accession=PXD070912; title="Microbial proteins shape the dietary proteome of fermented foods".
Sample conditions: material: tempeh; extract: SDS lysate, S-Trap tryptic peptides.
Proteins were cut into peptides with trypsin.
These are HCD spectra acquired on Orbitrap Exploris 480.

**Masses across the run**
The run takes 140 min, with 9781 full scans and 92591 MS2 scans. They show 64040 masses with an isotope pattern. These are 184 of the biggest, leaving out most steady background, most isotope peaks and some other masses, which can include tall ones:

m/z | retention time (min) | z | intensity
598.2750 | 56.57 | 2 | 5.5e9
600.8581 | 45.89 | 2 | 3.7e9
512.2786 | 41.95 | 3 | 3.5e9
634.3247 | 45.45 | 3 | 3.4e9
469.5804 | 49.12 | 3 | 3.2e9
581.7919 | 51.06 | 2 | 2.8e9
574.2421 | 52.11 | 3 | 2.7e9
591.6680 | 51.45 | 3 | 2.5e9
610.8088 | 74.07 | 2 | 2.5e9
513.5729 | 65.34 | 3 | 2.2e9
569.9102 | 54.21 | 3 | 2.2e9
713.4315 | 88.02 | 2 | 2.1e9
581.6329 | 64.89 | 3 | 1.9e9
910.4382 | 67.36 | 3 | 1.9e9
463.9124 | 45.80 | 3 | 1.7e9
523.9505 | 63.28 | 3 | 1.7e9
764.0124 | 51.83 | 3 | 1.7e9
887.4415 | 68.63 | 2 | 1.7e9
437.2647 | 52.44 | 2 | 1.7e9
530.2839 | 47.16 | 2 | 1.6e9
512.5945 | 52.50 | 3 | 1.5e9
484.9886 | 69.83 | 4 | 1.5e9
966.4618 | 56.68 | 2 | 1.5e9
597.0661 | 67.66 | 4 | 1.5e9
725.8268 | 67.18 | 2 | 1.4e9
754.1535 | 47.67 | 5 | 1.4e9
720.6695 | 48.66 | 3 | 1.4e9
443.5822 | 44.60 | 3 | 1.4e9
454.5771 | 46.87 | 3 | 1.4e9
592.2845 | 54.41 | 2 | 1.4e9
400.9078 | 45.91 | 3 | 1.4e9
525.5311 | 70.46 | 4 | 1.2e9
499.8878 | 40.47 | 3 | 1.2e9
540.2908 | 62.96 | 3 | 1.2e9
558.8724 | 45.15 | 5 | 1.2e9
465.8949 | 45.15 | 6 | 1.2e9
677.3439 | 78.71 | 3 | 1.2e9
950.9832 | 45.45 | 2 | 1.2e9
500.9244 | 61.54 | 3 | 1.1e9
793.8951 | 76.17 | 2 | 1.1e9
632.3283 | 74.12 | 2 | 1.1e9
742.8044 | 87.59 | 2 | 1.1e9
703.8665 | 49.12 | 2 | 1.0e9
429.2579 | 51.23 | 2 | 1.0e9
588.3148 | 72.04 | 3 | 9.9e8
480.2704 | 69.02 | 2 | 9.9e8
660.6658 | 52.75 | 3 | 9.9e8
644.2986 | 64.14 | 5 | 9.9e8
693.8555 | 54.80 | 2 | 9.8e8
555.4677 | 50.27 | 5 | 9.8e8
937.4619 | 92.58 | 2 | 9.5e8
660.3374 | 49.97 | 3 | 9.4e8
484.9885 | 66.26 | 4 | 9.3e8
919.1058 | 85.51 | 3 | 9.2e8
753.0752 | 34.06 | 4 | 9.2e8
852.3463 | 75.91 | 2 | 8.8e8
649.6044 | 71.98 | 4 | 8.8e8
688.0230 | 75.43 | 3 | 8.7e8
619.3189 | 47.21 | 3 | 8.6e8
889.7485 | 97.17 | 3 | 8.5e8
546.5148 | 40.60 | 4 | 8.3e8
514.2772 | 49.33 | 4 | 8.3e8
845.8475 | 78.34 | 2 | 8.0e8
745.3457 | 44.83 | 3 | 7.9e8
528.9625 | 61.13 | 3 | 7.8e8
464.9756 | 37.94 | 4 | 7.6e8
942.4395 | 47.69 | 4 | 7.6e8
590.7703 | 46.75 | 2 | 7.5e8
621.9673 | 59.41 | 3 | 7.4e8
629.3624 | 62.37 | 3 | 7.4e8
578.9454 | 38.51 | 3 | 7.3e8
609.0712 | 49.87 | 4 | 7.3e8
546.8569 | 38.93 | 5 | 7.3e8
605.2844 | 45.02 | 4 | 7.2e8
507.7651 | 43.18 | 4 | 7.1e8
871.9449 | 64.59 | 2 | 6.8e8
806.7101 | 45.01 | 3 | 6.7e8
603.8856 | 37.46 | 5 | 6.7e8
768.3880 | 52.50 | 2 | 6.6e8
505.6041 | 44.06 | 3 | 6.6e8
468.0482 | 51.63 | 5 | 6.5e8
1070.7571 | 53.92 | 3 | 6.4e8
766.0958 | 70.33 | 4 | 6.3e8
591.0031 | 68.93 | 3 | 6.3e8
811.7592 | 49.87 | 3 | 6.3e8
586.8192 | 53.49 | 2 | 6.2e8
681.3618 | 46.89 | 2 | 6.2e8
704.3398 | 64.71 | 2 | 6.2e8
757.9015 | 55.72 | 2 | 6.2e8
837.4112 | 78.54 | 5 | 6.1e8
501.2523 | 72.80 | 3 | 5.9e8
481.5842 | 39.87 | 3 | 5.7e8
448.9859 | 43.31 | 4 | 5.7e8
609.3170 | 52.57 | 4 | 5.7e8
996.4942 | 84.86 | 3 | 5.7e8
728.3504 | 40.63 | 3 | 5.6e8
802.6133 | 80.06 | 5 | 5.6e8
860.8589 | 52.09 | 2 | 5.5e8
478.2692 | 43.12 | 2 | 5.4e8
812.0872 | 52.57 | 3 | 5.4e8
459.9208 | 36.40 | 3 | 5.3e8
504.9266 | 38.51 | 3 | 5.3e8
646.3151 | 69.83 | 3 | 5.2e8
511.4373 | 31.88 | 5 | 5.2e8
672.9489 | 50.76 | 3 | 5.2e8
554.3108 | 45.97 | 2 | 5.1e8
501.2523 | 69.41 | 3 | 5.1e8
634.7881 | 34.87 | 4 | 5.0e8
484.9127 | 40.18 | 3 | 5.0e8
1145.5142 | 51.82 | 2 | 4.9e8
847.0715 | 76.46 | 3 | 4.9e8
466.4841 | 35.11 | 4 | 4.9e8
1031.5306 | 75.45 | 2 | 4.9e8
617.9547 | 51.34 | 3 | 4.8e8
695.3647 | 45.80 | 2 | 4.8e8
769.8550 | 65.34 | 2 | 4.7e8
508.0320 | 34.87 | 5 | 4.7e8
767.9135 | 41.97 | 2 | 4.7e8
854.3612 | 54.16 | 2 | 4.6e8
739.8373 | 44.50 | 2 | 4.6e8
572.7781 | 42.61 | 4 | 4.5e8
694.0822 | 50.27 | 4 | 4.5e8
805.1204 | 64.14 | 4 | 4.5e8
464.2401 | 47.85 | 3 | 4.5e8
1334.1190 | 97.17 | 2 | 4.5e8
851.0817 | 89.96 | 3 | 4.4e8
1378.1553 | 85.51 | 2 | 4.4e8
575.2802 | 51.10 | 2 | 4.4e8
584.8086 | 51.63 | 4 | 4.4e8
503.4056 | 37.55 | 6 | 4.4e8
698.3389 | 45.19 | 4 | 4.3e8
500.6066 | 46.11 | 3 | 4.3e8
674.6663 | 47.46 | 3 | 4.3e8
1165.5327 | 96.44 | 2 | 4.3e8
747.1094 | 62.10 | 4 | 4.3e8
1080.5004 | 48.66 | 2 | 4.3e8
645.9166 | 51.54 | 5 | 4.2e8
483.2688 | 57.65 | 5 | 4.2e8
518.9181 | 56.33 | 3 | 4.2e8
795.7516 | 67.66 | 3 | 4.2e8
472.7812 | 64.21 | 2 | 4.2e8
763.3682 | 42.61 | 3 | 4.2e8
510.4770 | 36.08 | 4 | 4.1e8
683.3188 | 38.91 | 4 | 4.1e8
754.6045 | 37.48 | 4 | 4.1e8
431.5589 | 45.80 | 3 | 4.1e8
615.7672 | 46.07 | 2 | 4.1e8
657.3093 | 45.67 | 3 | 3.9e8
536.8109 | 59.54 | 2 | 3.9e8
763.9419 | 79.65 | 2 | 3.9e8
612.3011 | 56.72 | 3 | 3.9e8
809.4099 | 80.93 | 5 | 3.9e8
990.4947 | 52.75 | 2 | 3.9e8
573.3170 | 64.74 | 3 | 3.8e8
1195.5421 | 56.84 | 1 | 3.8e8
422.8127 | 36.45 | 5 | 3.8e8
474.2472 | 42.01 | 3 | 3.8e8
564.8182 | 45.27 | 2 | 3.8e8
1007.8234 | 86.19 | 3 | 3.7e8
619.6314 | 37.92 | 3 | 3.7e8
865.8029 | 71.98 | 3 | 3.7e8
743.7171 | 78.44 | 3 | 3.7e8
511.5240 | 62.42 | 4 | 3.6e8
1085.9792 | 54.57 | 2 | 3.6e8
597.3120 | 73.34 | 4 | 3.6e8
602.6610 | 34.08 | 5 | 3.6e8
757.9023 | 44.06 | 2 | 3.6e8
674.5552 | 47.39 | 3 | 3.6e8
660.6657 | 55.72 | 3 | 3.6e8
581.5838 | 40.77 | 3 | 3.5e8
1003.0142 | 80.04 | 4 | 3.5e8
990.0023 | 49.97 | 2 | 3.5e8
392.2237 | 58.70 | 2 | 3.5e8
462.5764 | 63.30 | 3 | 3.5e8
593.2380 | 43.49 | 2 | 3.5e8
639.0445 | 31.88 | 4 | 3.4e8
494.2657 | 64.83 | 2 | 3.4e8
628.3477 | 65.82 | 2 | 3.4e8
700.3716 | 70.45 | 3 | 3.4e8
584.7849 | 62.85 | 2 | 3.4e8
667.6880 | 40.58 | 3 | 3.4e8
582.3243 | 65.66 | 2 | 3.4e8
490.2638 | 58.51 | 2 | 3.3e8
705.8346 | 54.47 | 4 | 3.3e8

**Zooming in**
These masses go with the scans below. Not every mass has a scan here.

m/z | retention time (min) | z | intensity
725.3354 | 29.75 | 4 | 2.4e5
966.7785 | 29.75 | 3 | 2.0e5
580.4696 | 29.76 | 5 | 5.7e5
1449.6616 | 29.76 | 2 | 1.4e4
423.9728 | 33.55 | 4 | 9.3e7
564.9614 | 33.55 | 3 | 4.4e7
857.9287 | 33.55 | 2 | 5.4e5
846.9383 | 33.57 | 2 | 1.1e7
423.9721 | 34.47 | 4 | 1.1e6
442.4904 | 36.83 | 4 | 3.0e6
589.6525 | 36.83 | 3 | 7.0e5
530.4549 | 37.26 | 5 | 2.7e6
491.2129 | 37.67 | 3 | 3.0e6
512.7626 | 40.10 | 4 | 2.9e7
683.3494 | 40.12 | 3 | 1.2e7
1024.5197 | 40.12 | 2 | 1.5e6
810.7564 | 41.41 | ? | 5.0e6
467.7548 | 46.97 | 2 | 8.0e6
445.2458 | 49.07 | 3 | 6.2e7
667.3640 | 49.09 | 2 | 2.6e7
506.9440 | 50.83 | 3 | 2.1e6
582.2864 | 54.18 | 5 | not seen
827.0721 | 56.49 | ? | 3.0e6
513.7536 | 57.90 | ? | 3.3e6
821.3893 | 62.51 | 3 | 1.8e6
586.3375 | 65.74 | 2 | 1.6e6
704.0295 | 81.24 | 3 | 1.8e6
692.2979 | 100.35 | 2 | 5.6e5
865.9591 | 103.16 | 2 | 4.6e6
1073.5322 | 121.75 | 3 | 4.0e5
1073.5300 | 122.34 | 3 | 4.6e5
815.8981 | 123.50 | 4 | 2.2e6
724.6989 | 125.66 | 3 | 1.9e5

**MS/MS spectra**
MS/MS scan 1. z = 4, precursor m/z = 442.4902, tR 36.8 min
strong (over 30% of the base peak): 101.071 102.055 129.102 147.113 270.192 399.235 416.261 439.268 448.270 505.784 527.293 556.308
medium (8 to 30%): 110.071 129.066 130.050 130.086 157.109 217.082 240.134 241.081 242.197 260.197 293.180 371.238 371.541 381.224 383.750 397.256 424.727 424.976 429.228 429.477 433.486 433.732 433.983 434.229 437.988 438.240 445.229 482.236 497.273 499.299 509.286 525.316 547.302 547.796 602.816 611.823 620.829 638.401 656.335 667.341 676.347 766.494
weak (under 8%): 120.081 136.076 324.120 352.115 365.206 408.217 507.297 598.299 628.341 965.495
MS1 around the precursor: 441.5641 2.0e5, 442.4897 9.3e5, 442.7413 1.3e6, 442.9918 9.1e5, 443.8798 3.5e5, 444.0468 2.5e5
Identified fragments: 147.113 = y1 +K; 260.197 = y2 +L; 397.256 = y3 +H; 525.316 = y4 +Q; 638.401 = y5 +I; 766.494 = y6 +K; 383.750 = y6^2; 448.270 = y7^2 +E; 505.784 = y8^2 +D; 556.308 = y9^2 +T; 620.829 = y10^2 +E; 270.192 = b2 +RL; 399.235 = b3 +E; 527.293 = b4 +Q; 656.335 = b5 +E; 129.102 = y1-18; 130.086 = y1-17; 439.268 = y7-18^2; 497.273 = y8-17^2; 547.302 = y9-18^2; 547.796 = y9-17^2; 611.823 = y10-18^2; 676.347 = y11-17^2; 381.224 = b3-18; 509.286 = b4-18; 242.197 = a2; 371.238 = a3; 499.299 = a4; 628.341 = a5; 437.988 = prec-18^4; 217.082 = TD internal; 101.071 = Q immonium; 102.055 = E immonium; 110.071 = H immonium; 438.240 = prec-18^4+i
Matches: {"RLEQETDEKIQHLK": "99%"}

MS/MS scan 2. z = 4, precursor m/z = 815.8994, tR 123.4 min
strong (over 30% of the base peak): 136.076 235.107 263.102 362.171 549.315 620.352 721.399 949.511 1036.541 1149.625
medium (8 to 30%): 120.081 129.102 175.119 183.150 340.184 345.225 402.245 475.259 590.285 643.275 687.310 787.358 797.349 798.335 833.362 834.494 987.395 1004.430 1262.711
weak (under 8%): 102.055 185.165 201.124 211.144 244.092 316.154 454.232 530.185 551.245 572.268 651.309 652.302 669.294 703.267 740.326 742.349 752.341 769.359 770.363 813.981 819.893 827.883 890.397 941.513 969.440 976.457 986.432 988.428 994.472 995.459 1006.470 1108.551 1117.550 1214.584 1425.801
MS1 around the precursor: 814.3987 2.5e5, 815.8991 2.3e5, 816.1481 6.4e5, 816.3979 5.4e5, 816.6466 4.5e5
Identified fragments: 175.119 = y1 +R; 345.225 = y3 +GI; 402.245 = y4 +G; 549.315 = y5 +F; 620.352 = y6 +A; 721.399 = y7 +T; 949.511 = y9 +DI; 475.259 = y9^2; 1036.541 = y10 +S; 1149.625 = y11 +L; 1262.711 = y12 +I; 183.150 = PL-28 internal; 201.124 = LS internal; 211.144 = PL internal; 244.092 = NE internal; 102.055 = E immonium; 120.081 = F immonium; 136.076 = Y immonium
Matches: {"(+42.01)-DFVLDNEGNPLSNGGTYYILSDITAFGGIR": "90%"}

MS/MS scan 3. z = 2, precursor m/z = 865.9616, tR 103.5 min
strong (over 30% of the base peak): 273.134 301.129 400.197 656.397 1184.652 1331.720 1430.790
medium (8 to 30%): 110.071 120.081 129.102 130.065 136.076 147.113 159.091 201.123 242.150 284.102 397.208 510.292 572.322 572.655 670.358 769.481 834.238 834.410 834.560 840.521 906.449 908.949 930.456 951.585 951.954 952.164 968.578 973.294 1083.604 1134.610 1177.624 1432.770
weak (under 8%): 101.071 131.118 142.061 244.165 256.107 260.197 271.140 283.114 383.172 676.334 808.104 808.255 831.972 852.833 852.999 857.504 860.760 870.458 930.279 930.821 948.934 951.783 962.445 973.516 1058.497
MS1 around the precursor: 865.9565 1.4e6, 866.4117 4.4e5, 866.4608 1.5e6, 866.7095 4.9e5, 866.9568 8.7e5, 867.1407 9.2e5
Identified fragments: 147.113 = y1 +K; 260.197 = y2 +I; 656.397 = y6; 769.481 = y7 +L; 840.521 = y8 +A; 968.578 = y9 +Q; 1083.604 = y10 +D; 1184.652 = y11 +T; 1331.720 = y12 +F; 1430.790 = y13 +V; 301.129 = b2 +NW; 400.197 = b3 +V; 962.445 = b8; 129.102 = y1-18; 284.102 = b2-17; 383.172 = b3-17; 1058.497 = b9-17; 273.134 = a2; 397.208 = LPAD internal; 510.292 = PADLI internal; 101.071 = Q immonium; 120.081 = F immonium; 159.091 = W immonium
Matches: {"NWVFTDQALPADLIK": "99%"}

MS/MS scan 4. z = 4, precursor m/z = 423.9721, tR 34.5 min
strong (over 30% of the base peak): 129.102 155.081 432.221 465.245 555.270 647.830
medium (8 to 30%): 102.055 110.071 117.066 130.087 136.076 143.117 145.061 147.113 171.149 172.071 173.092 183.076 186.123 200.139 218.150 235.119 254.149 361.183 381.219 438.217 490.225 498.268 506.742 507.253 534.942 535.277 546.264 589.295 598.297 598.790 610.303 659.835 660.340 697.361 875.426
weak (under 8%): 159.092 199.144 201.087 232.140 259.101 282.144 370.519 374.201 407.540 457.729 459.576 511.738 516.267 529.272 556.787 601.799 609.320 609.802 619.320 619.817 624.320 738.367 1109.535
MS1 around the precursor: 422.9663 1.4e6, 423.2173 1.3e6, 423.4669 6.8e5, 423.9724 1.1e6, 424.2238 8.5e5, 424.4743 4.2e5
Identified fragments: 147.113 = y1 +K; 218.150 = y2 +A; 609.320 = y5 +EVY; 738.367 = y6 +E; 875.426 = y7 +H; 438.217 = y7^2; 506.742 = y8^2 +H; 1109.535 = y9 +P; 555.270 = y9^2; 370.519 = y9^3; 619.320 = y10^2 +K; 647.830 = y11^2 +G; 432.221 = y11^3; 697.361 = y12^2 +V; 465.245 = y12^3; 498.268 = y13^3 +V; 201.087 = b2 +EA; 129.102 = y1-18; 130.087 = y1-17; 200.139 = y2-18; 546.264 = y9-18^2; 183.076 = b2-18; 282.144 = b3-18; 598.297 = b11-18^2; 598.790 = b11-17^2; 102.055 = a1; 173.092 = a2; 171.149 = VV-28 internal; 186.123 = GK internal; 199.144 = VV internal; 235.119 = PH internal; 110.071 = H immonium; 136.076 = Y immonium; 619.817 = y10^2+i
Matches: {"EAVVGKPHHEEVYAK": "99%"}

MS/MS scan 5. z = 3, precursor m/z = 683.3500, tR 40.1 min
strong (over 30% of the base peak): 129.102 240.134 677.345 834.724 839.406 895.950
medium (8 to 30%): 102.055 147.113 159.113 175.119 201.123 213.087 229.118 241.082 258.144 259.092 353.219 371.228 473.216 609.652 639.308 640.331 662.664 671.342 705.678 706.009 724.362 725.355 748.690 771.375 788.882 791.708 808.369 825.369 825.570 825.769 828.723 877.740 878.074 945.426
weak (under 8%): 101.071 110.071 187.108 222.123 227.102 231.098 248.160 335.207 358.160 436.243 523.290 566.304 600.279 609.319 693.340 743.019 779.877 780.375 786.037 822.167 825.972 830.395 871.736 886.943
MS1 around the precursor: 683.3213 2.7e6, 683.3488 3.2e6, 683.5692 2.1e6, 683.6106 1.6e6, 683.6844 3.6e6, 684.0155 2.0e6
Identified fragments: 147.113 = y1 +K; 248.160 = y2 +T; 436.243 = y4 +ST; 693.340 = y6 +QE; 808.369 = y7 +D; 945.426 = y8 +H; 473.216 = y8^2; 639.308 = y11^2 +GFK; 724.362 = y13^2 +GL; 788.882 = y14^2 +E; 839.406 = y15^2 +T; 895.950 = y16^2 +L; 258.144 = b2 +EK; 371.228 = b3 +L; 129.102 = y1-18; 779.877 = y14-18^2; 780.375 = y14-17^2; 830.395 = y15-18^2; 886.943 = y16-18^2; 240.134 = b2-18; 353.219 = b3-18; 640.331 = b6-18; 102.055 = a1; 677.345 = prec-18^3; 213.087 = TE-18 internal; 231.098 = TE internal; 101.071 = Q immonium; 110.071 = H immonium
Matches: {"EKLTEGLGFKHDQESTTK": "99%"}

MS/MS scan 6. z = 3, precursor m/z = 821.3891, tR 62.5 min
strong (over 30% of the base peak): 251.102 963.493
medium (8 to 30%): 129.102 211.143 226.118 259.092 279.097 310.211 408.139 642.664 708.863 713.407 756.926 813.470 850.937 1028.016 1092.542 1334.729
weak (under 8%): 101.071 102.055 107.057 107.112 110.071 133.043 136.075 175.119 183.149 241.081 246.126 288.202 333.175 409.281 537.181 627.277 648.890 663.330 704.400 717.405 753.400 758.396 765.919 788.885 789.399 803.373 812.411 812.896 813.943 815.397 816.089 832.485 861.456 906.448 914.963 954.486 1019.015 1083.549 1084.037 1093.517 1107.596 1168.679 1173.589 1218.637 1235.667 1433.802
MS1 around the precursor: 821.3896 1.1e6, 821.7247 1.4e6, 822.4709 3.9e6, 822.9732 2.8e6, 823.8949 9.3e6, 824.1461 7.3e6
Identified fragments: 333.175 = y3 +KGE; 663.330 = y7; 1173.589 = y12; 708.863 = y14^2 +SR; 758.396 = y15^2 +V; 850.937 = y17^2 +GQ; 914.963 = y18^2 +Q; 963.493 = y19^2 +P; 1028.016 = y20^2 +E; 1092.542 = y21^2 +E; 279.097 = b2 +DY; 408.139 = b3 +E; 537.181 = b4 +E; 954.486 = y19-18^2; 1019.015 = y20-18^2; 251.102 = a2; 226.118 = PQ internal; 241.081 = EE-18 internal; 259.092 = EE internal; 101.071 = Q immonium; 102.055 = E immonium; 136.075 = Y immonium
Matches: {"DYEEPQGQVSRPGLGWTGATKGE": "99%"}

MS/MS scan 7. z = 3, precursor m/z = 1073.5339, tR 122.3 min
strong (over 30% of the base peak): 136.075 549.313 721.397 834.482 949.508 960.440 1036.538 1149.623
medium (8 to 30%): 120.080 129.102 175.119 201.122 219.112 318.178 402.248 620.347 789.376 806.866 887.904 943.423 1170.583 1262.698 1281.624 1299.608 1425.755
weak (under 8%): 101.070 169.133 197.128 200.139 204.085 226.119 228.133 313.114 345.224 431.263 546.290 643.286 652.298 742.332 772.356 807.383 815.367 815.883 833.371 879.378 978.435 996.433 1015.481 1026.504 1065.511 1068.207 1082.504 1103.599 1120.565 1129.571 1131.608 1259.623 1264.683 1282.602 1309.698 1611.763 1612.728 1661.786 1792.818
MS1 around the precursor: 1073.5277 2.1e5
Compared with scan 2, this peptide measures about 41.99 Da lighter. Recurring here: that scan's y4, y5, y6, y7, y9, y10, y11 and y12.
Identified fragments: 175.119 = y1 +R; 345.224 = y3 +GI; 402.248 = y4 +G; 549.313 = y5 +F; 620.347 = y6 +A; 721.397 = y7 +T; 834.482 = y8 +I; 949.508 = y9 +D; 1036.538 = y10 +S; 1149.623 = y11 +L; 1262.698 = y12 +I; 833.371 = b7; 1131.608 = y11-18; 1612.728 = b16-18; 201.122 = LS internal; 219.112 = AF internal; 228.133 = GGI internal; 120.080 = F immonium; 136.075 = Y immonium
Matches: {"DFVLDNEGNPLSNGGTYYILSDITAFGGIR": "90%"}

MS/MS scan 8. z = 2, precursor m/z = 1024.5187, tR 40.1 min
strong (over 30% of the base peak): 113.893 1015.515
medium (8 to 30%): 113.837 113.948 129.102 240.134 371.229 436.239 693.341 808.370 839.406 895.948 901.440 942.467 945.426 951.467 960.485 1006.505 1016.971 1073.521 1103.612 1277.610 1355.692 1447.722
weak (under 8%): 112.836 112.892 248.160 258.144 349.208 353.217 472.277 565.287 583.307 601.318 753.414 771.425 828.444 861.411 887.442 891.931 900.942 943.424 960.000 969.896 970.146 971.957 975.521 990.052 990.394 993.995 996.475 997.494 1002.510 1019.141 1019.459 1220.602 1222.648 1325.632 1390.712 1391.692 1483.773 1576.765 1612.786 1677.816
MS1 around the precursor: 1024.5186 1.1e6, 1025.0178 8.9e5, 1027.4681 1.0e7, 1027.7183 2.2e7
Same neutral mass as scan 5, in a different charge state and at about the same time. Shared peaks include scan 5's b3, y2, y4, y6, y7, y8, y15^2 and y16^2.
Identified fragments: 248.160 = y2 +TK; 349.208 = y3 +T; 436.239 = y4 +S; 565.287 = y5 +E; 693.341 = y6 +Q; 808.370 = y7 +D; 945.426 = y8 +H; 1073.521 = y9 +K; 1220.602 = y10 +F; 1277.610 = y11 +G; 1390.712 = y12 +L; 1447.722 = y13 +G; 1576.765 = y14 +E; 1677.816 = y15 +T; 839.406 = y15^2; 895.948 = y16^2 +L; 960.000 = y17^2 +K; 258.144 = b2 +EK; 371.229 = b3 +L; 472.277 = b4 +T; 601.318 = b5 +E; 771.425 = b7 +GL; 828.444 = b8 +G; 975.521 = b9 +F; 1103.612 = b10 +K; 1355.692 = b12 +HD; 1612.786 = b14 +QE; 900.942 = b16^2 +ST; 951.467 = b17^2 +T; 129.102 = y1-18; 887.442 = y16-17^2; 240.134 = b2-18; 353.217 = b3-18; 583.307 = b5-18; 753.414 = b7-18; 1222.648 = b11-18; 891.931 = b16-18^2; 942.467 = b17-18^2; 1015.515 = prec-18^2; 901.440 = b16^2+i
Matches: {"EKLTEGLGFKHDQESTTK": "99%"}

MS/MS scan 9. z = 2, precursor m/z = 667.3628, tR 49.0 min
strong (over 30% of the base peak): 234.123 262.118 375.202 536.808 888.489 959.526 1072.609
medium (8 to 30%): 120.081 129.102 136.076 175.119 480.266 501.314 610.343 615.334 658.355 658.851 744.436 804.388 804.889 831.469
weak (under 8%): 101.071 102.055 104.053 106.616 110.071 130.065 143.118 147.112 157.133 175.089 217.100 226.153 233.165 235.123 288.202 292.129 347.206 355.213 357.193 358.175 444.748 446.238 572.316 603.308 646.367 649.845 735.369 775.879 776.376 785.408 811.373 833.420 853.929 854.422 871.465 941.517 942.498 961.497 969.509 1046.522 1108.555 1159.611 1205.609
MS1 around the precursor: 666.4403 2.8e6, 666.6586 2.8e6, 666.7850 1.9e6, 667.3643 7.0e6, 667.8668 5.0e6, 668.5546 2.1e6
Identified fragments: 175.119 = y1 +R; 288.202 = y2 +I; 501.314 = y4 +NV; 744.436 = y6 +KD; 831.469 = y7 +S; 888.489 = y8 +G; 444.748 = y8^2; 959.526 = y9 +A; 480.266 = y9^2; 1072.609 = y10 +L; 536.808 = y10^2; 610.343 = y11^2 +F; 262.118 = b2 +NF; 375.202 = b3 +L; 446.238 = b4 +A; 833.420 = b8; 1046.522 = b10 +NV; 1159.611 = b11 +I; 871.465 = y8-17; 941.517 = y9-18; 942.498 = y9-17; 357.193 = b3-18; 358.175 = b3-17; 234.123 = a2; 347.206 = a3; 658.355 = prec-18^2; 658.851 = prec-17^2; 120.081 = F immonium
Matches: {"NFLAGSKDNVIR": "99%"}

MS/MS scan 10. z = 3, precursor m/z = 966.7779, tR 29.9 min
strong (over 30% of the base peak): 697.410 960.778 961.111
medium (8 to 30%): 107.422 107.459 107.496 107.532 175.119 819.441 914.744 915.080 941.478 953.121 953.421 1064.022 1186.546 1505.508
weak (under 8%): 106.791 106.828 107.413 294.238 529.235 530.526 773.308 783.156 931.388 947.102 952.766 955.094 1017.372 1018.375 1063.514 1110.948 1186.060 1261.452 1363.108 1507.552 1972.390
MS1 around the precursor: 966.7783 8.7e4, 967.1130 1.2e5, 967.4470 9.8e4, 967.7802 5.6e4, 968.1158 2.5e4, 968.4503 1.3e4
Identified fragments: 175.119 = y1 +R; 697.410 = y12^2; 819.441 = y14^2 +ED; 941.478 = y16^2 +ED; 1063.514 = y18^2 +ED; 914.744 = y23^3; 529.235 = b4; 773.308 = b6 +ED; 1017.372 = b8 +ED; 1261.452 = b10 +ED; 1505.508 = b12 +ED; 1363.108 = y23-17^2; 960.778 = prec-18^3; 961.111 = prec-17^3; 915.080 = y23^3+i; 1064.022 = y18^2+i
Matches: {"REQDEDEDEDEDKPRPSRPSQGKR": "90%"}

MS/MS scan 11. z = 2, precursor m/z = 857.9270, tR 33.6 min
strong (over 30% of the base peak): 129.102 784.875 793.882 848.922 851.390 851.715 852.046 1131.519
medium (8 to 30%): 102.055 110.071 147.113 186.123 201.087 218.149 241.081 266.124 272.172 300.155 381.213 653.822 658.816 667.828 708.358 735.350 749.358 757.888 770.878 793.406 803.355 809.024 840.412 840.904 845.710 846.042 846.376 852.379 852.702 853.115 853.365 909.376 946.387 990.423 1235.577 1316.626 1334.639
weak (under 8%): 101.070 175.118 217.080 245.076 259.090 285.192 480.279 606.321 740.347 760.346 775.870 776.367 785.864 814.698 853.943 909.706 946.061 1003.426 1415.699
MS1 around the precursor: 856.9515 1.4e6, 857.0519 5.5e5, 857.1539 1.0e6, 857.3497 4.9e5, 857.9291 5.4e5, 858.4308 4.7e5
Compared with scan 4, the neutral mass is about 21.98 Da heavier. Recurring here: scan 4's b2, y1 and y2. Moved by the same mass, divided by the ion's charge: scan 4's y6 to 760.346, y9 to 1131.519, y11^2 to 658.816, y12^2 to 708.358.
Identified fragments: 147.113 = y1 +K; 218.149 = y2 +A; 381.213 = y3 +Y; 480.279 = y4 +V; 760.346 = y6 +E(+21.98)E; 1131.519 = y9 +PHH; 1316.626 = y11 +GK; 658.816 = y11^2; 1415.699 = y12 +V; 708.358 = y12^2; 757.888 = y13^2 +V; 793.406 = y14^2 +A; 201.087 = b2 +EA; 300.155 = b3 +V; 1235.577 = b11; 1334.639 = b12 +V; 667.828 = b12^2; 749.358 = b13^2 +Y; 784.875 = b14^2 +A; 129.102 = y1-18; 740.347 = b13-18^2; 775.870 = b14-18^2; 776.367 = b14-17^2; 102.055 = a1; 848.922 = prec-18^2; 186.123 = GK internal; 285.192 = VGK internal; 110.071 = H immonium
Matches: {"EAVVGKPHHEEVYAK + a sodium ion in place of a proton (+21.982 Da) (site open)": "90%"}

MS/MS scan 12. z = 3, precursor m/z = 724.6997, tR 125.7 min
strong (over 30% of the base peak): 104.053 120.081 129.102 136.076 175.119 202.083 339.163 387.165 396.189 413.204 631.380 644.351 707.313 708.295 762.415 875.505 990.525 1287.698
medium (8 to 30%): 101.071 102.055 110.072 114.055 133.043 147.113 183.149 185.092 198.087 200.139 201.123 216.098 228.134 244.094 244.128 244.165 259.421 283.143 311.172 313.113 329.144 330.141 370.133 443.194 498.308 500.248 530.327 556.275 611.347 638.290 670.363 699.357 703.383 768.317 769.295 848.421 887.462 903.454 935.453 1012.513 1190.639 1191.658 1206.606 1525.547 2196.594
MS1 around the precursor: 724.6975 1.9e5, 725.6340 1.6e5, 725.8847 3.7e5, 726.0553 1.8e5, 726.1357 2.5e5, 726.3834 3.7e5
Identified fragments: 175.119 = y1 +R; 530.327 = y4 +ELL; 631.380 = y5 +T; 762.415 = y6 +M; 875.505 = y7 +L; 990.525 = y8 +D; 1190.639 = y10 +SL; 1287.698 = y11 +P; 644.351 = y11^2; 114.055 = b1 +(+42.01)-A; 329.144 = b3 +NT; 443.194 = b4 +N; 556.275 = b5 +L; 768.317 = b7-18; 769.295 = b7-17; 330.141 = NTN internal; 413.204 = PSLD internal; 102.055 = E immonium; 104.053 = M immonium
Matches: {"(+42.01)-ANTNLDDVPSLDLMTELLR": "99%"}

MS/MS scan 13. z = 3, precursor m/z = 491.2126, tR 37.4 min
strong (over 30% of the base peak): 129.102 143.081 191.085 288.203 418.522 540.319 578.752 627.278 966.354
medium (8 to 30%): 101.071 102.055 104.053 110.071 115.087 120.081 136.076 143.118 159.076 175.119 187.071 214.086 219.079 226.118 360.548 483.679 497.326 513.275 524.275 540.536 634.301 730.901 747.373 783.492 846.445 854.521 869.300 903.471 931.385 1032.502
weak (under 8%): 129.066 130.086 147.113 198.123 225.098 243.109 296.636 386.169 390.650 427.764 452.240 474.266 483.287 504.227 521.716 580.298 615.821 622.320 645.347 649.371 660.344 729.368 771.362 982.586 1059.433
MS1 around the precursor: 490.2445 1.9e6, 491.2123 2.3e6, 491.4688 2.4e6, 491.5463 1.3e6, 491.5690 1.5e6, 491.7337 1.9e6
Identified fragments: 175.119 = y1 +R; 288.203 = y2 +I; 474.266 = y4 +AD; 634.301 = y5 +C(+57.02); 771.362 = y6 +H; 931.385 = y7 +C(+57.02); 578.752 = y9^2 +PQ; 386.169 = y9^3; 627.278 = y10^2 +P; 418.522 = y10^3; 219.079 = b2 +SM; 521.716 = y8-17^2; 191.085 = a2; 101.071 = Q immonium; 104.053 = M immonium; 110.071 = H immonium
Matches: {"SMPPQC(+57.02)HC(+57.02)ADIR": "99%"}

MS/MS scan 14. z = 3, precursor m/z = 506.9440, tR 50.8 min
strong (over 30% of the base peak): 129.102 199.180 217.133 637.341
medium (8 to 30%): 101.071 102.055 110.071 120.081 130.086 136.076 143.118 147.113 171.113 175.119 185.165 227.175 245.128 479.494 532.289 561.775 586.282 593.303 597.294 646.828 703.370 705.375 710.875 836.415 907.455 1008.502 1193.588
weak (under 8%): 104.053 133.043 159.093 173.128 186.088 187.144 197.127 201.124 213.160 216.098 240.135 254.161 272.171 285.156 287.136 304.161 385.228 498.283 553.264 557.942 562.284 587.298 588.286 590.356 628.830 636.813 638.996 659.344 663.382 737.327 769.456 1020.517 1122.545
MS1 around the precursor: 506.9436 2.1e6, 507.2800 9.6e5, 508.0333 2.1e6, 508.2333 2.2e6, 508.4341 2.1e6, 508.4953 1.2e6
Identified fragments: 147.113 = y1 +K; 590.356 = y5; 705.375 = y6 +D; 836.415 = y7 +M; 907.455 = y8 +A; 1008.502 = y9 +T; 1122.545 = y10 +N; 561.775 = y10^2; 1193.588 = y11 +A; 597.294 = y11^2; 646.828 = y12^2 +V; 703.370 = y13^2 +L; 227.175 = b2 +IL; 129.102 = y1-18; 130.086 = y1-17; 553.264 = y10-17^2; 588.286 = y11-18^2; 199.180 = a2; 285.156 = VAN internal; 287.136 = ANT internal; 104.053 = M immonium
Matches: {"ILVANTAMDTDKVK": "99%"}

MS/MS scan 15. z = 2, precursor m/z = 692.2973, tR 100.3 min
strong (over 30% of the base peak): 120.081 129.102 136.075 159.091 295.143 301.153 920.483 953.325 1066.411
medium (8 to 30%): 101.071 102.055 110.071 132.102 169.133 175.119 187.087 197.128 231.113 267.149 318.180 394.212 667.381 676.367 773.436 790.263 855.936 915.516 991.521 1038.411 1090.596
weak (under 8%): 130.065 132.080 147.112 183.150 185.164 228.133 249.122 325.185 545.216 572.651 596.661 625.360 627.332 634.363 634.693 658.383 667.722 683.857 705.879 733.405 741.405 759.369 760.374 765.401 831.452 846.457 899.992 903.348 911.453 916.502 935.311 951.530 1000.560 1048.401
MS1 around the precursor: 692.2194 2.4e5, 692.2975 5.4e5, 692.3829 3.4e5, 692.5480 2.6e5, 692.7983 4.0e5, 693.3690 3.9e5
Identified fragments: 132.102 = y1 +I; 318.180 = y2 +W; 953.325 = b9; 1066.411 = b10 +I; 935.311 = b9-18; 1048.401 = b10-18; 136.075 = Y immonium; 159.091 = W immonium
Matches: {"YPGGDC(+57.02)TSDIWI": "65%"}

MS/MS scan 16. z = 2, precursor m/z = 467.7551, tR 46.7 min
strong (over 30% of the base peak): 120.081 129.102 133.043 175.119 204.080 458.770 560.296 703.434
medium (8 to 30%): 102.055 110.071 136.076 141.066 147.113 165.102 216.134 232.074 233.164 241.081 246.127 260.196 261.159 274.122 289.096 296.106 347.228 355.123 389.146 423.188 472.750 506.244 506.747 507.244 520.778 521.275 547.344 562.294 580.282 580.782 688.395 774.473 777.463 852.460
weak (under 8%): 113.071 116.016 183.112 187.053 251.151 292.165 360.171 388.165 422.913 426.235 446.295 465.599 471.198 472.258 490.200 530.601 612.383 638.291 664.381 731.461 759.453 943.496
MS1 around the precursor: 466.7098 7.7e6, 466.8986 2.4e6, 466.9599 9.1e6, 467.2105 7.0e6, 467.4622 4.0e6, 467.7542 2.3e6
Identified fragments: 260.196 = y2 +KL; 347.228 = y3 +S; 446.295 = y4 +V; 547.344 = y5 +T; 703.434 = y7 +GV; 774.473 = y8 +A; 232.074 = b2 +C(+57.02)A; 289.096 = b3 +G; 388.165 = b4 +V; 471.198 = b5-18; 133.043 = a1; 204.080 = a2; 360.171 = a4
Matches: {"C(+57.02)AGVTVSKL": "99%"}

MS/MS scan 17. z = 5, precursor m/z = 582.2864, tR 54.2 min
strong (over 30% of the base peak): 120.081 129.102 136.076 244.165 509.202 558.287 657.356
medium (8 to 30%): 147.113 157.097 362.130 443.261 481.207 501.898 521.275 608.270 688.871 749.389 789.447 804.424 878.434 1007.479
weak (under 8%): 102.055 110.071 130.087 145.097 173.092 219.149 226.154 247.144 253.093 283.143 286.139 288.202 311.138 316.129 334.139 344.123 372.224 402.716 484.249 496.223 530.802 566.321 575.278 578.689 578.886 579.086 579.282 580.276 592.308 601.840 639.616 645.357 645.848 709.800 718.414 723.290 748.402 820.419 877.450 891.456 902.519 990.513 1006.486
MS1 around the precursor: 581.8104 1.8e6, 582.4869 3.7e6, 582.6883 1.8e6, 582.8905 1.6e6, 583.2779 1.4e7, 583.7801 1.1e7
Identified fragments: 147.113 = y1 +K; 718.414 = y7; 789.447 = y8 +A; 530.802 = y11^2 +SAI; 566.321 = y12^2 +A; 601.840 = y13^2 +A; 645.357 = y14^2 +S; 688.871 = y15^2 +S; 804.424 = y25^3; 253.093 = b2 +DH; 709.800 = b13^2; 129.102 = y1-18; 130.087 = y1-17; 578.689 = prec-18^5; 578.886 = prec-17^5; 102.055 = E immonium; 110.071 = H immonium; 579.086 = prec-17^5+i; 579.282 = prec-17^5+2i
Matches: {"DHDENTHGEKPSAISSAASAIADKAVSAK": "90%"}

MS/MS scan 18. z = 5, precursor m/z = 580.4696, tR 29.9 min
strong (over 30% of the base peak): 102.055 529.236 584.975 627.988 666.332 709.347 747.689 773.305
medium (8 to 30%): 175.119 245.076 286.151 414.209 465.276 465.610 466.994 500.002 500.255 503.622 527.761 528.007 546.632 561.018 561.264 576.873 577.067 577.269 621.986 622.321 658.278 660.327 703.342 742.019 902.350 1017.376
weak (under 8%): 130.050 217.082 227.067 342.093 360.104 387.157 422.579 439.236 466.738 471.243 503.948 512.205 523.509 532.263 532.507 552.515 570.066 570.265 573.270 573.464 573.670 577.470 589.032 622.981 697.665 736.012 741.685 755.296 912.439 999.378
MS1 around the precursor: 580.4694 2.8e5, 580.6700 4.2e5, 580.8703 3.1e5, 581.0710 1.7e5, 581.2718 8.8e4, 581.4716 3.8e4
The same neutral mass as scan 10, in a different charge state and at about the same time. The peaks in common include scan 10's b4, b6, b8 and y1.
Identified fragments: 175.119 = y1 +R; 422.579 = y11^3; 465.276 = y12^3 +K; 503.622 = y13^3 +D; 546.632 = y14^3 +E; 584.975 = y15^3 +D; 627.988 = y16^3 +E; 666.332 = y17^3 +D; 709.347 = y18^3 +E; 747.689 = y19^3 +D; 286.151 = b2 +RE; 414.209 = b3 +Q; 529.236 = b4 +D; 658.278 = b5 +E; 773.305 = b6 +D; 387.157 = b6^2; 902.350 = b7 +E; 1017.376 = b8 +D; 512.205 = b4-17; 755.296 = b6-18; 576.873 = prec-18^5; 577.067 = prec-17^5; 217.082 = DE-28 internal; 227.067 = DE-18 internal; 245.076 = DE internal; 342.093 = DED-18 internal; 360.104 = DED internal; 102.055 = E immonium; 465.610 = y12^3+i; 577.269 = prec-17^5+i; 577.470 = prec-17^5+2i
Matches: {"REQDEDEDEDEDKPRPSRPSQGKR": "99%"}

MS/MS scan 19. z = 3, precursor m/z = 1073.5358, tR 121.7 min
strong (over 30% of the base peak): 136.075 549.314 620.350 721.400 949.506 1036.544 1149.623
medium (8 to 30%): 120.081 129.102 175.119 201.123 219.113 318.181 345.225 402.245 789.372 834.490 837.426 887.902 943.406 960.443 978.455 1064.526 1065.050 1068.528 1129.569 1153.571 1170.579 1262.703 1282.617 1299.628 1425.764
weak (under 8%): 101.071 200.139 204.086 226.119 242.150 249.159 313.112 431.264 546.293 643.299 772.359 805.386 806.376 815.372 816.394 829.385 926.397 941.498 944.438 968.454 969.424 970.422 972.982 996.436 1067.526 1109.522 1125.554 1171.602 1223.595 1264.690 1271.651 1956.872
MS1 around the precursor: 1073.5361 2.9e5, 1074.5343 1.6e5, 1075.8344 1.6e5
The same precursor as scan 7. Shared peaks include that scan's y5, y6, y7, y8, y9, y10, y11 and y12.
Identified fragments: 175.119 = y1 +R; 345.225 = y3 +GI; 402.245 = y4 +G; 549.314 = y5 +F; 620.350 = y6 +A; 721.400 = y7 +T; 834.490 = y8 +I; 949.506 = y9 +D; 1036.544 = y10 +S; 1149.623 = y11 +L; 1262.703 = y12 +I; 1425.764 = y13 +Y; 1956.872 = b18; 1067.526 = prec-18^3; 201.123 = LS internal; 219.113 = AF internal; 120.081 = F immonium; 136.075 = Y immonium
Matches: {"DFVLDNEGNPLSNGGTYYILSDITAFGGIR": "90%"}

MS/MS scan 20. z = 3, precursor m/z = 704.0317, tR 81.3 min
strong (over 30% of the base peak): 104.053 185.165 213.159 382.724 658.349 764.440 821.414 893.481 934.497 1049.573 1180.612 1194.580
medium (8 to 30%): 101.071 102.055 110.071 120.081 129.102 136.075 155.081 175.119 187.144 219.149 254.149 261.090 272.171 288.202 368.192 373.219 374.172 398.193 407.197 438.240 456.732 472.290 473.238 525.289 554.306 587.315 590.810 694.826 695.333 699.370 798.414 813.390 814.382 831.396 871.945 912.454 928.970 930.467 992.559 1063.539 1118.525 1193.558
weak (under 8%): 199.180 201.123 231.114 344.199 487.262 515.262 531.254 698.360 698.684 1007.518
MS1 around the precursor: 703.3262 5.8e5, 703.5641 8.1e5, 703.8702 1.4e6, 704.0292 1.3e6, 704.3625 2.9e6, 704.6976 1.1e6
Identified fragments: 175.119 = y1 +R; 288.202 = y2 +L; 554.306 = y4 +HE; 764.440 = y6 +PL; 382.724 = y6^2; 893.481 = y7 +E; 992.559 = y8 +V; 1049.573 = y9 +G; 525.289 = y9^2; 1180.612 = y10 +M; 590.810 = y10^2; 798.414 = y15^2; 871.945 = y16^2 +F; 928.970 = y17^2 +N; 155.081 = b2 +PG; 254.149 = b3 +V; 368.192 = b4 +N; 515.262 = b5 +F; 831.396 = b9; 930.467 = b10 +V; 1118.525 = b12 +MG; 438.240 = y7-18^2; 813.390 = b9-18; 912.454 = b10-18; 487.262 = a5; 698.360 = prec-17^3; 201.123 = TV internal; 231.114 = VM internal; 102.055 = E immonium; 104.053 = M immonium; 110.071 = H immonium; 120.081 = F immonium
Matches: {"PGVNFGGTTVMGVEPLHELR": "99%"}

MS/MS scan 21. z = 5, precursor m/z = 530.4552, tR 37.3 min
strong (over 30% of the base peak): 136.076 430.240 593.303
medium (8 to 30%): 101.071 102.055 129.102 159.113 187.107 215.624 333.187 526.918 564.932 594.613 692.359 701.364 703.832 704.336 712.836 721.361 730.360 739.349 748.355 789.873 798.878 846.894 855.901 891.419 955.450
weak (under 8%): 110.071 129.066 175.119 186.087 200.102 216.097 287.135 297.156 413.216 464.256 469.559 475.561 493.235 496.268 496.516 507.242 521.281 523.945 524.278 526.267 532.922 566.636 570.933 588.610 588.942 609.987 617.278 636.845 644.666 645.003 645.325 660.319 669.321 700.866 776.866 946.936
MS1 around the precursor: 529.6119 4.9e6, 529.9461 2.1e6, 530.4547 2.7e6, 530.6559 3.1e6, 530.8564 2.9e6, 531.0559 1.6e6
Identified fragments: no assignments
Matches: none found

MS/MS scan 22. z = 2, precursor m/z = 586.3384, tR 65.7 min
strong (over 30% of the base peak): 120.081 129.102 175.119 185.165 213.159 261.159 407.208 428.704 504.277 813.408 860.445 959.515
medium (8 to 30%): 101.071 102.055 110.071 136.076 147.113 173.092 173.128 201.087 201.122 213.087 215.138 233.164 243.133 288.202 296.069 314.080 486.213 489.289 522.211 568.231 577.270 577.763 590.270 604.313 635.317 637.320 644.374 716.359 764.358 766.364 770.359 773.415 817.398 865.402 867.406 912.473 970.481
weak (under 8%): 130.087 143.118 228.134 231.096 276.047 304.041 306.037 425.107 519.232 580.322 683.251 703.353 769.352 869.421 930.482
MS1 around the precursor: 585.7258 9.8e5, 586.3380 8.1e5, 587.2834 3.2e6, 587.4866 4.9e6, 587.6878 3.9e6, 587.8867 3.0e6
Identified fragments: 175.119 = y1 +R; 288.202 = y2 +L; 644.374 = y5 +ENI; 773.415 = y6 +E; 860.445 = y7 +S; 959.515 = y8 +V; 213.159 = b2 +LV; 185.165 = a2; 102.055 = E immonium
Matches: {"LVVSEENILR": "99%"}

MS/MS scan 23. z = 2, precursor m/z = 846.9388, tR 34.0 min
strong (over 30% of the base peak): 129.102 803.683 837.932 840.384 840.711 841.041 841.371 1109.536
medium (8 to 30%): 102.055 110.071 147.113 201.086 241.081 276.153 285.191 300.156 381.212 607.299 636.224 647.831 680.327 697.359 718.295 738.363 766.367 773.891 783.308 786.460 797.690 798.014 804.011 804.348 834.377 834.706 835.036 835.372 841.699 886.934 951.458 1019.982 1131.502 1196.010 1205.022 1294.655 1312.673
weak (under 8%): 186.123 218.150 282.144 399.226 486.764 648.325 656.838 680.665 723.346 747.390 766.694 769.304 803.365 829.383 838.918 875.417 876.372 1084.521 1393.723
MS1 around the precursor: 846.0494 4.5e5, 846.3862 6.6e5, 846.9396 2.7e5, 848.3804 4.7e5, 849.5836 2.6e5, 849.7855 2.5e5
The same neutral mass as scan 4, at another charge. The peaks in common include scan 4's b2, y1, y2, y6, y7, y9, y11^2 and y12^2.
Identified fragments: 147.113 = y1 +K; 218.150 = y2 +A; 381.212 = y3 +Y; 738.363 = y6 +EEV; 875.417 = y7 +H; 1109.536 = y9 +PH; 1294.655 = y11 +GK; 647.831 = y11^2; 1393.723 = y12 +V; 697.359 = y12^2; 201.086 = b2 +EA; 300.156 = b3 +V; 399.226 = b4 +V; 607.299 = b11^2; 1312.673 = b12 +V; 656.838 = b12^2; 773.891 = b14^2 +YA; 129.102 = y1-18; 282.144 = b3-18; 648.325 = b12-17^2; 102.055 = a1; 837.932 = prec-18^2; 285.191 = VGK internal; 110.071 = H immonium
Matches: {"EAVVGKPHHEEVYAK": "99%"}

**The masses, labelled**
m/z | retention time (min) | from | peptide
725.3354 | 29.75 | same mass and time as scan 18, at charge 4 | REQDEDEDEDEDKPRPSRPSQGKR
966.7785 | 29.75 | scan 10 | REQDEDEDEDEDKPRPSRPSQGKR
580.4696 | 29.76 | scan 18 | REQDEDEDEDEDKPRPSRPSQGKR
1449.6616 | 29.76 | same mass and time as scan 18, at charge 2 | REQDEDEDEDEDKPRPSRPSQGKR
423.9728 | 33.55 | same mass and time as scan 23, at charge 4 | EAVVGKPHHEEVYAK
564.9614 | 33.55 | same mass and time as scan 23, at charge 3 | EAVVGKPHHEEVYAK
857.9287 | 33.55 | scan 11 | EAVVGKPHHEEVYAK and a sodium ion in place of a proton (+21.982 Da), position not fixed by the fragments
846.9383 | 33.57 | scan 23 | EAVVGKPHHEEVYAK
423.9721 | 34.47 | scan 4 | EAVVGKPHHEEVYAK
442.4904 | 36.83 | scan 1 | RLEQETDEKIQHLK
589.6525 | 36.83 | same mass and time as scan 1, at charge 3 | RLEQETDEKIQHLK
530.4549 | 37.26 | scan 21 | unlabelled
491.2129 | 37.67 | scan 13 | SMPPQC(+57.02)HC(+57.02)ADIR
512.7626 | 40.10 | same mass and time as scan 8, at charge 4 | EKLTEGLGFKHDQESTTK
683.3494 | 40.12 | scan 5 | EKLTEGLGFKHDQESTTK
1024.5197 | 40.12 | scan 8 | EKLTEGLGFKHDQESTTK
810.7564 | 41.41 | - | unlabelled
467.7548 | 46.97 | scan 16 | C(+57.02)AGVTVSKL
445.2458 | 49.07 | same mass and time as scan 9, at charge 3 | NFLAGSKDNVIR
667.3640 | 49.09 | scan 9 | NFLAGSKDNVIR
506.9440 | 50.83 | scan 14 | ILVANTAMDTDKVK
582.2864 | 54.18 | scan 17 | DHDENTHGEKPSAISSAASAIADKAVSAK
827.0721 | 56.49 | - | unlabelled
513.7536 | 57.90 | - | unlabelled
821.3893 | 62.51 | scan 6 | DYEEPQGQVSRPGLGWTGATKGE
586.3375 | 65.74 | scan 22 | LVVSEENILR
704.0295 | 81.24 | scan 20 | PGVNFGGTTVMGVEPLHELR
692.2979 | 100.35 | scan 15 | YPGGDC(+57.02)TSDIWI (uncertain)
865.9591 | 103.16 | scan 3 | NWVFTDQALPADLIK
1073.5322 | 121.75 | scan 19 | DFVLDNEGNPLSNGGTYYILSDITAFGGIR
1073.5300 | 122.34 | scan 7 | DFVLDNEGNPLSNGGTYYILSDITAFGGIR
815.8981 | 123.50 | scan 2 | (+42.01)-DFVLDNEGNPLSNGGTYYILSDITAFGGIR
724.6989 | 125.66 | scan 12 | (+42.01)-ANTNLDDVPSLDLMTELLR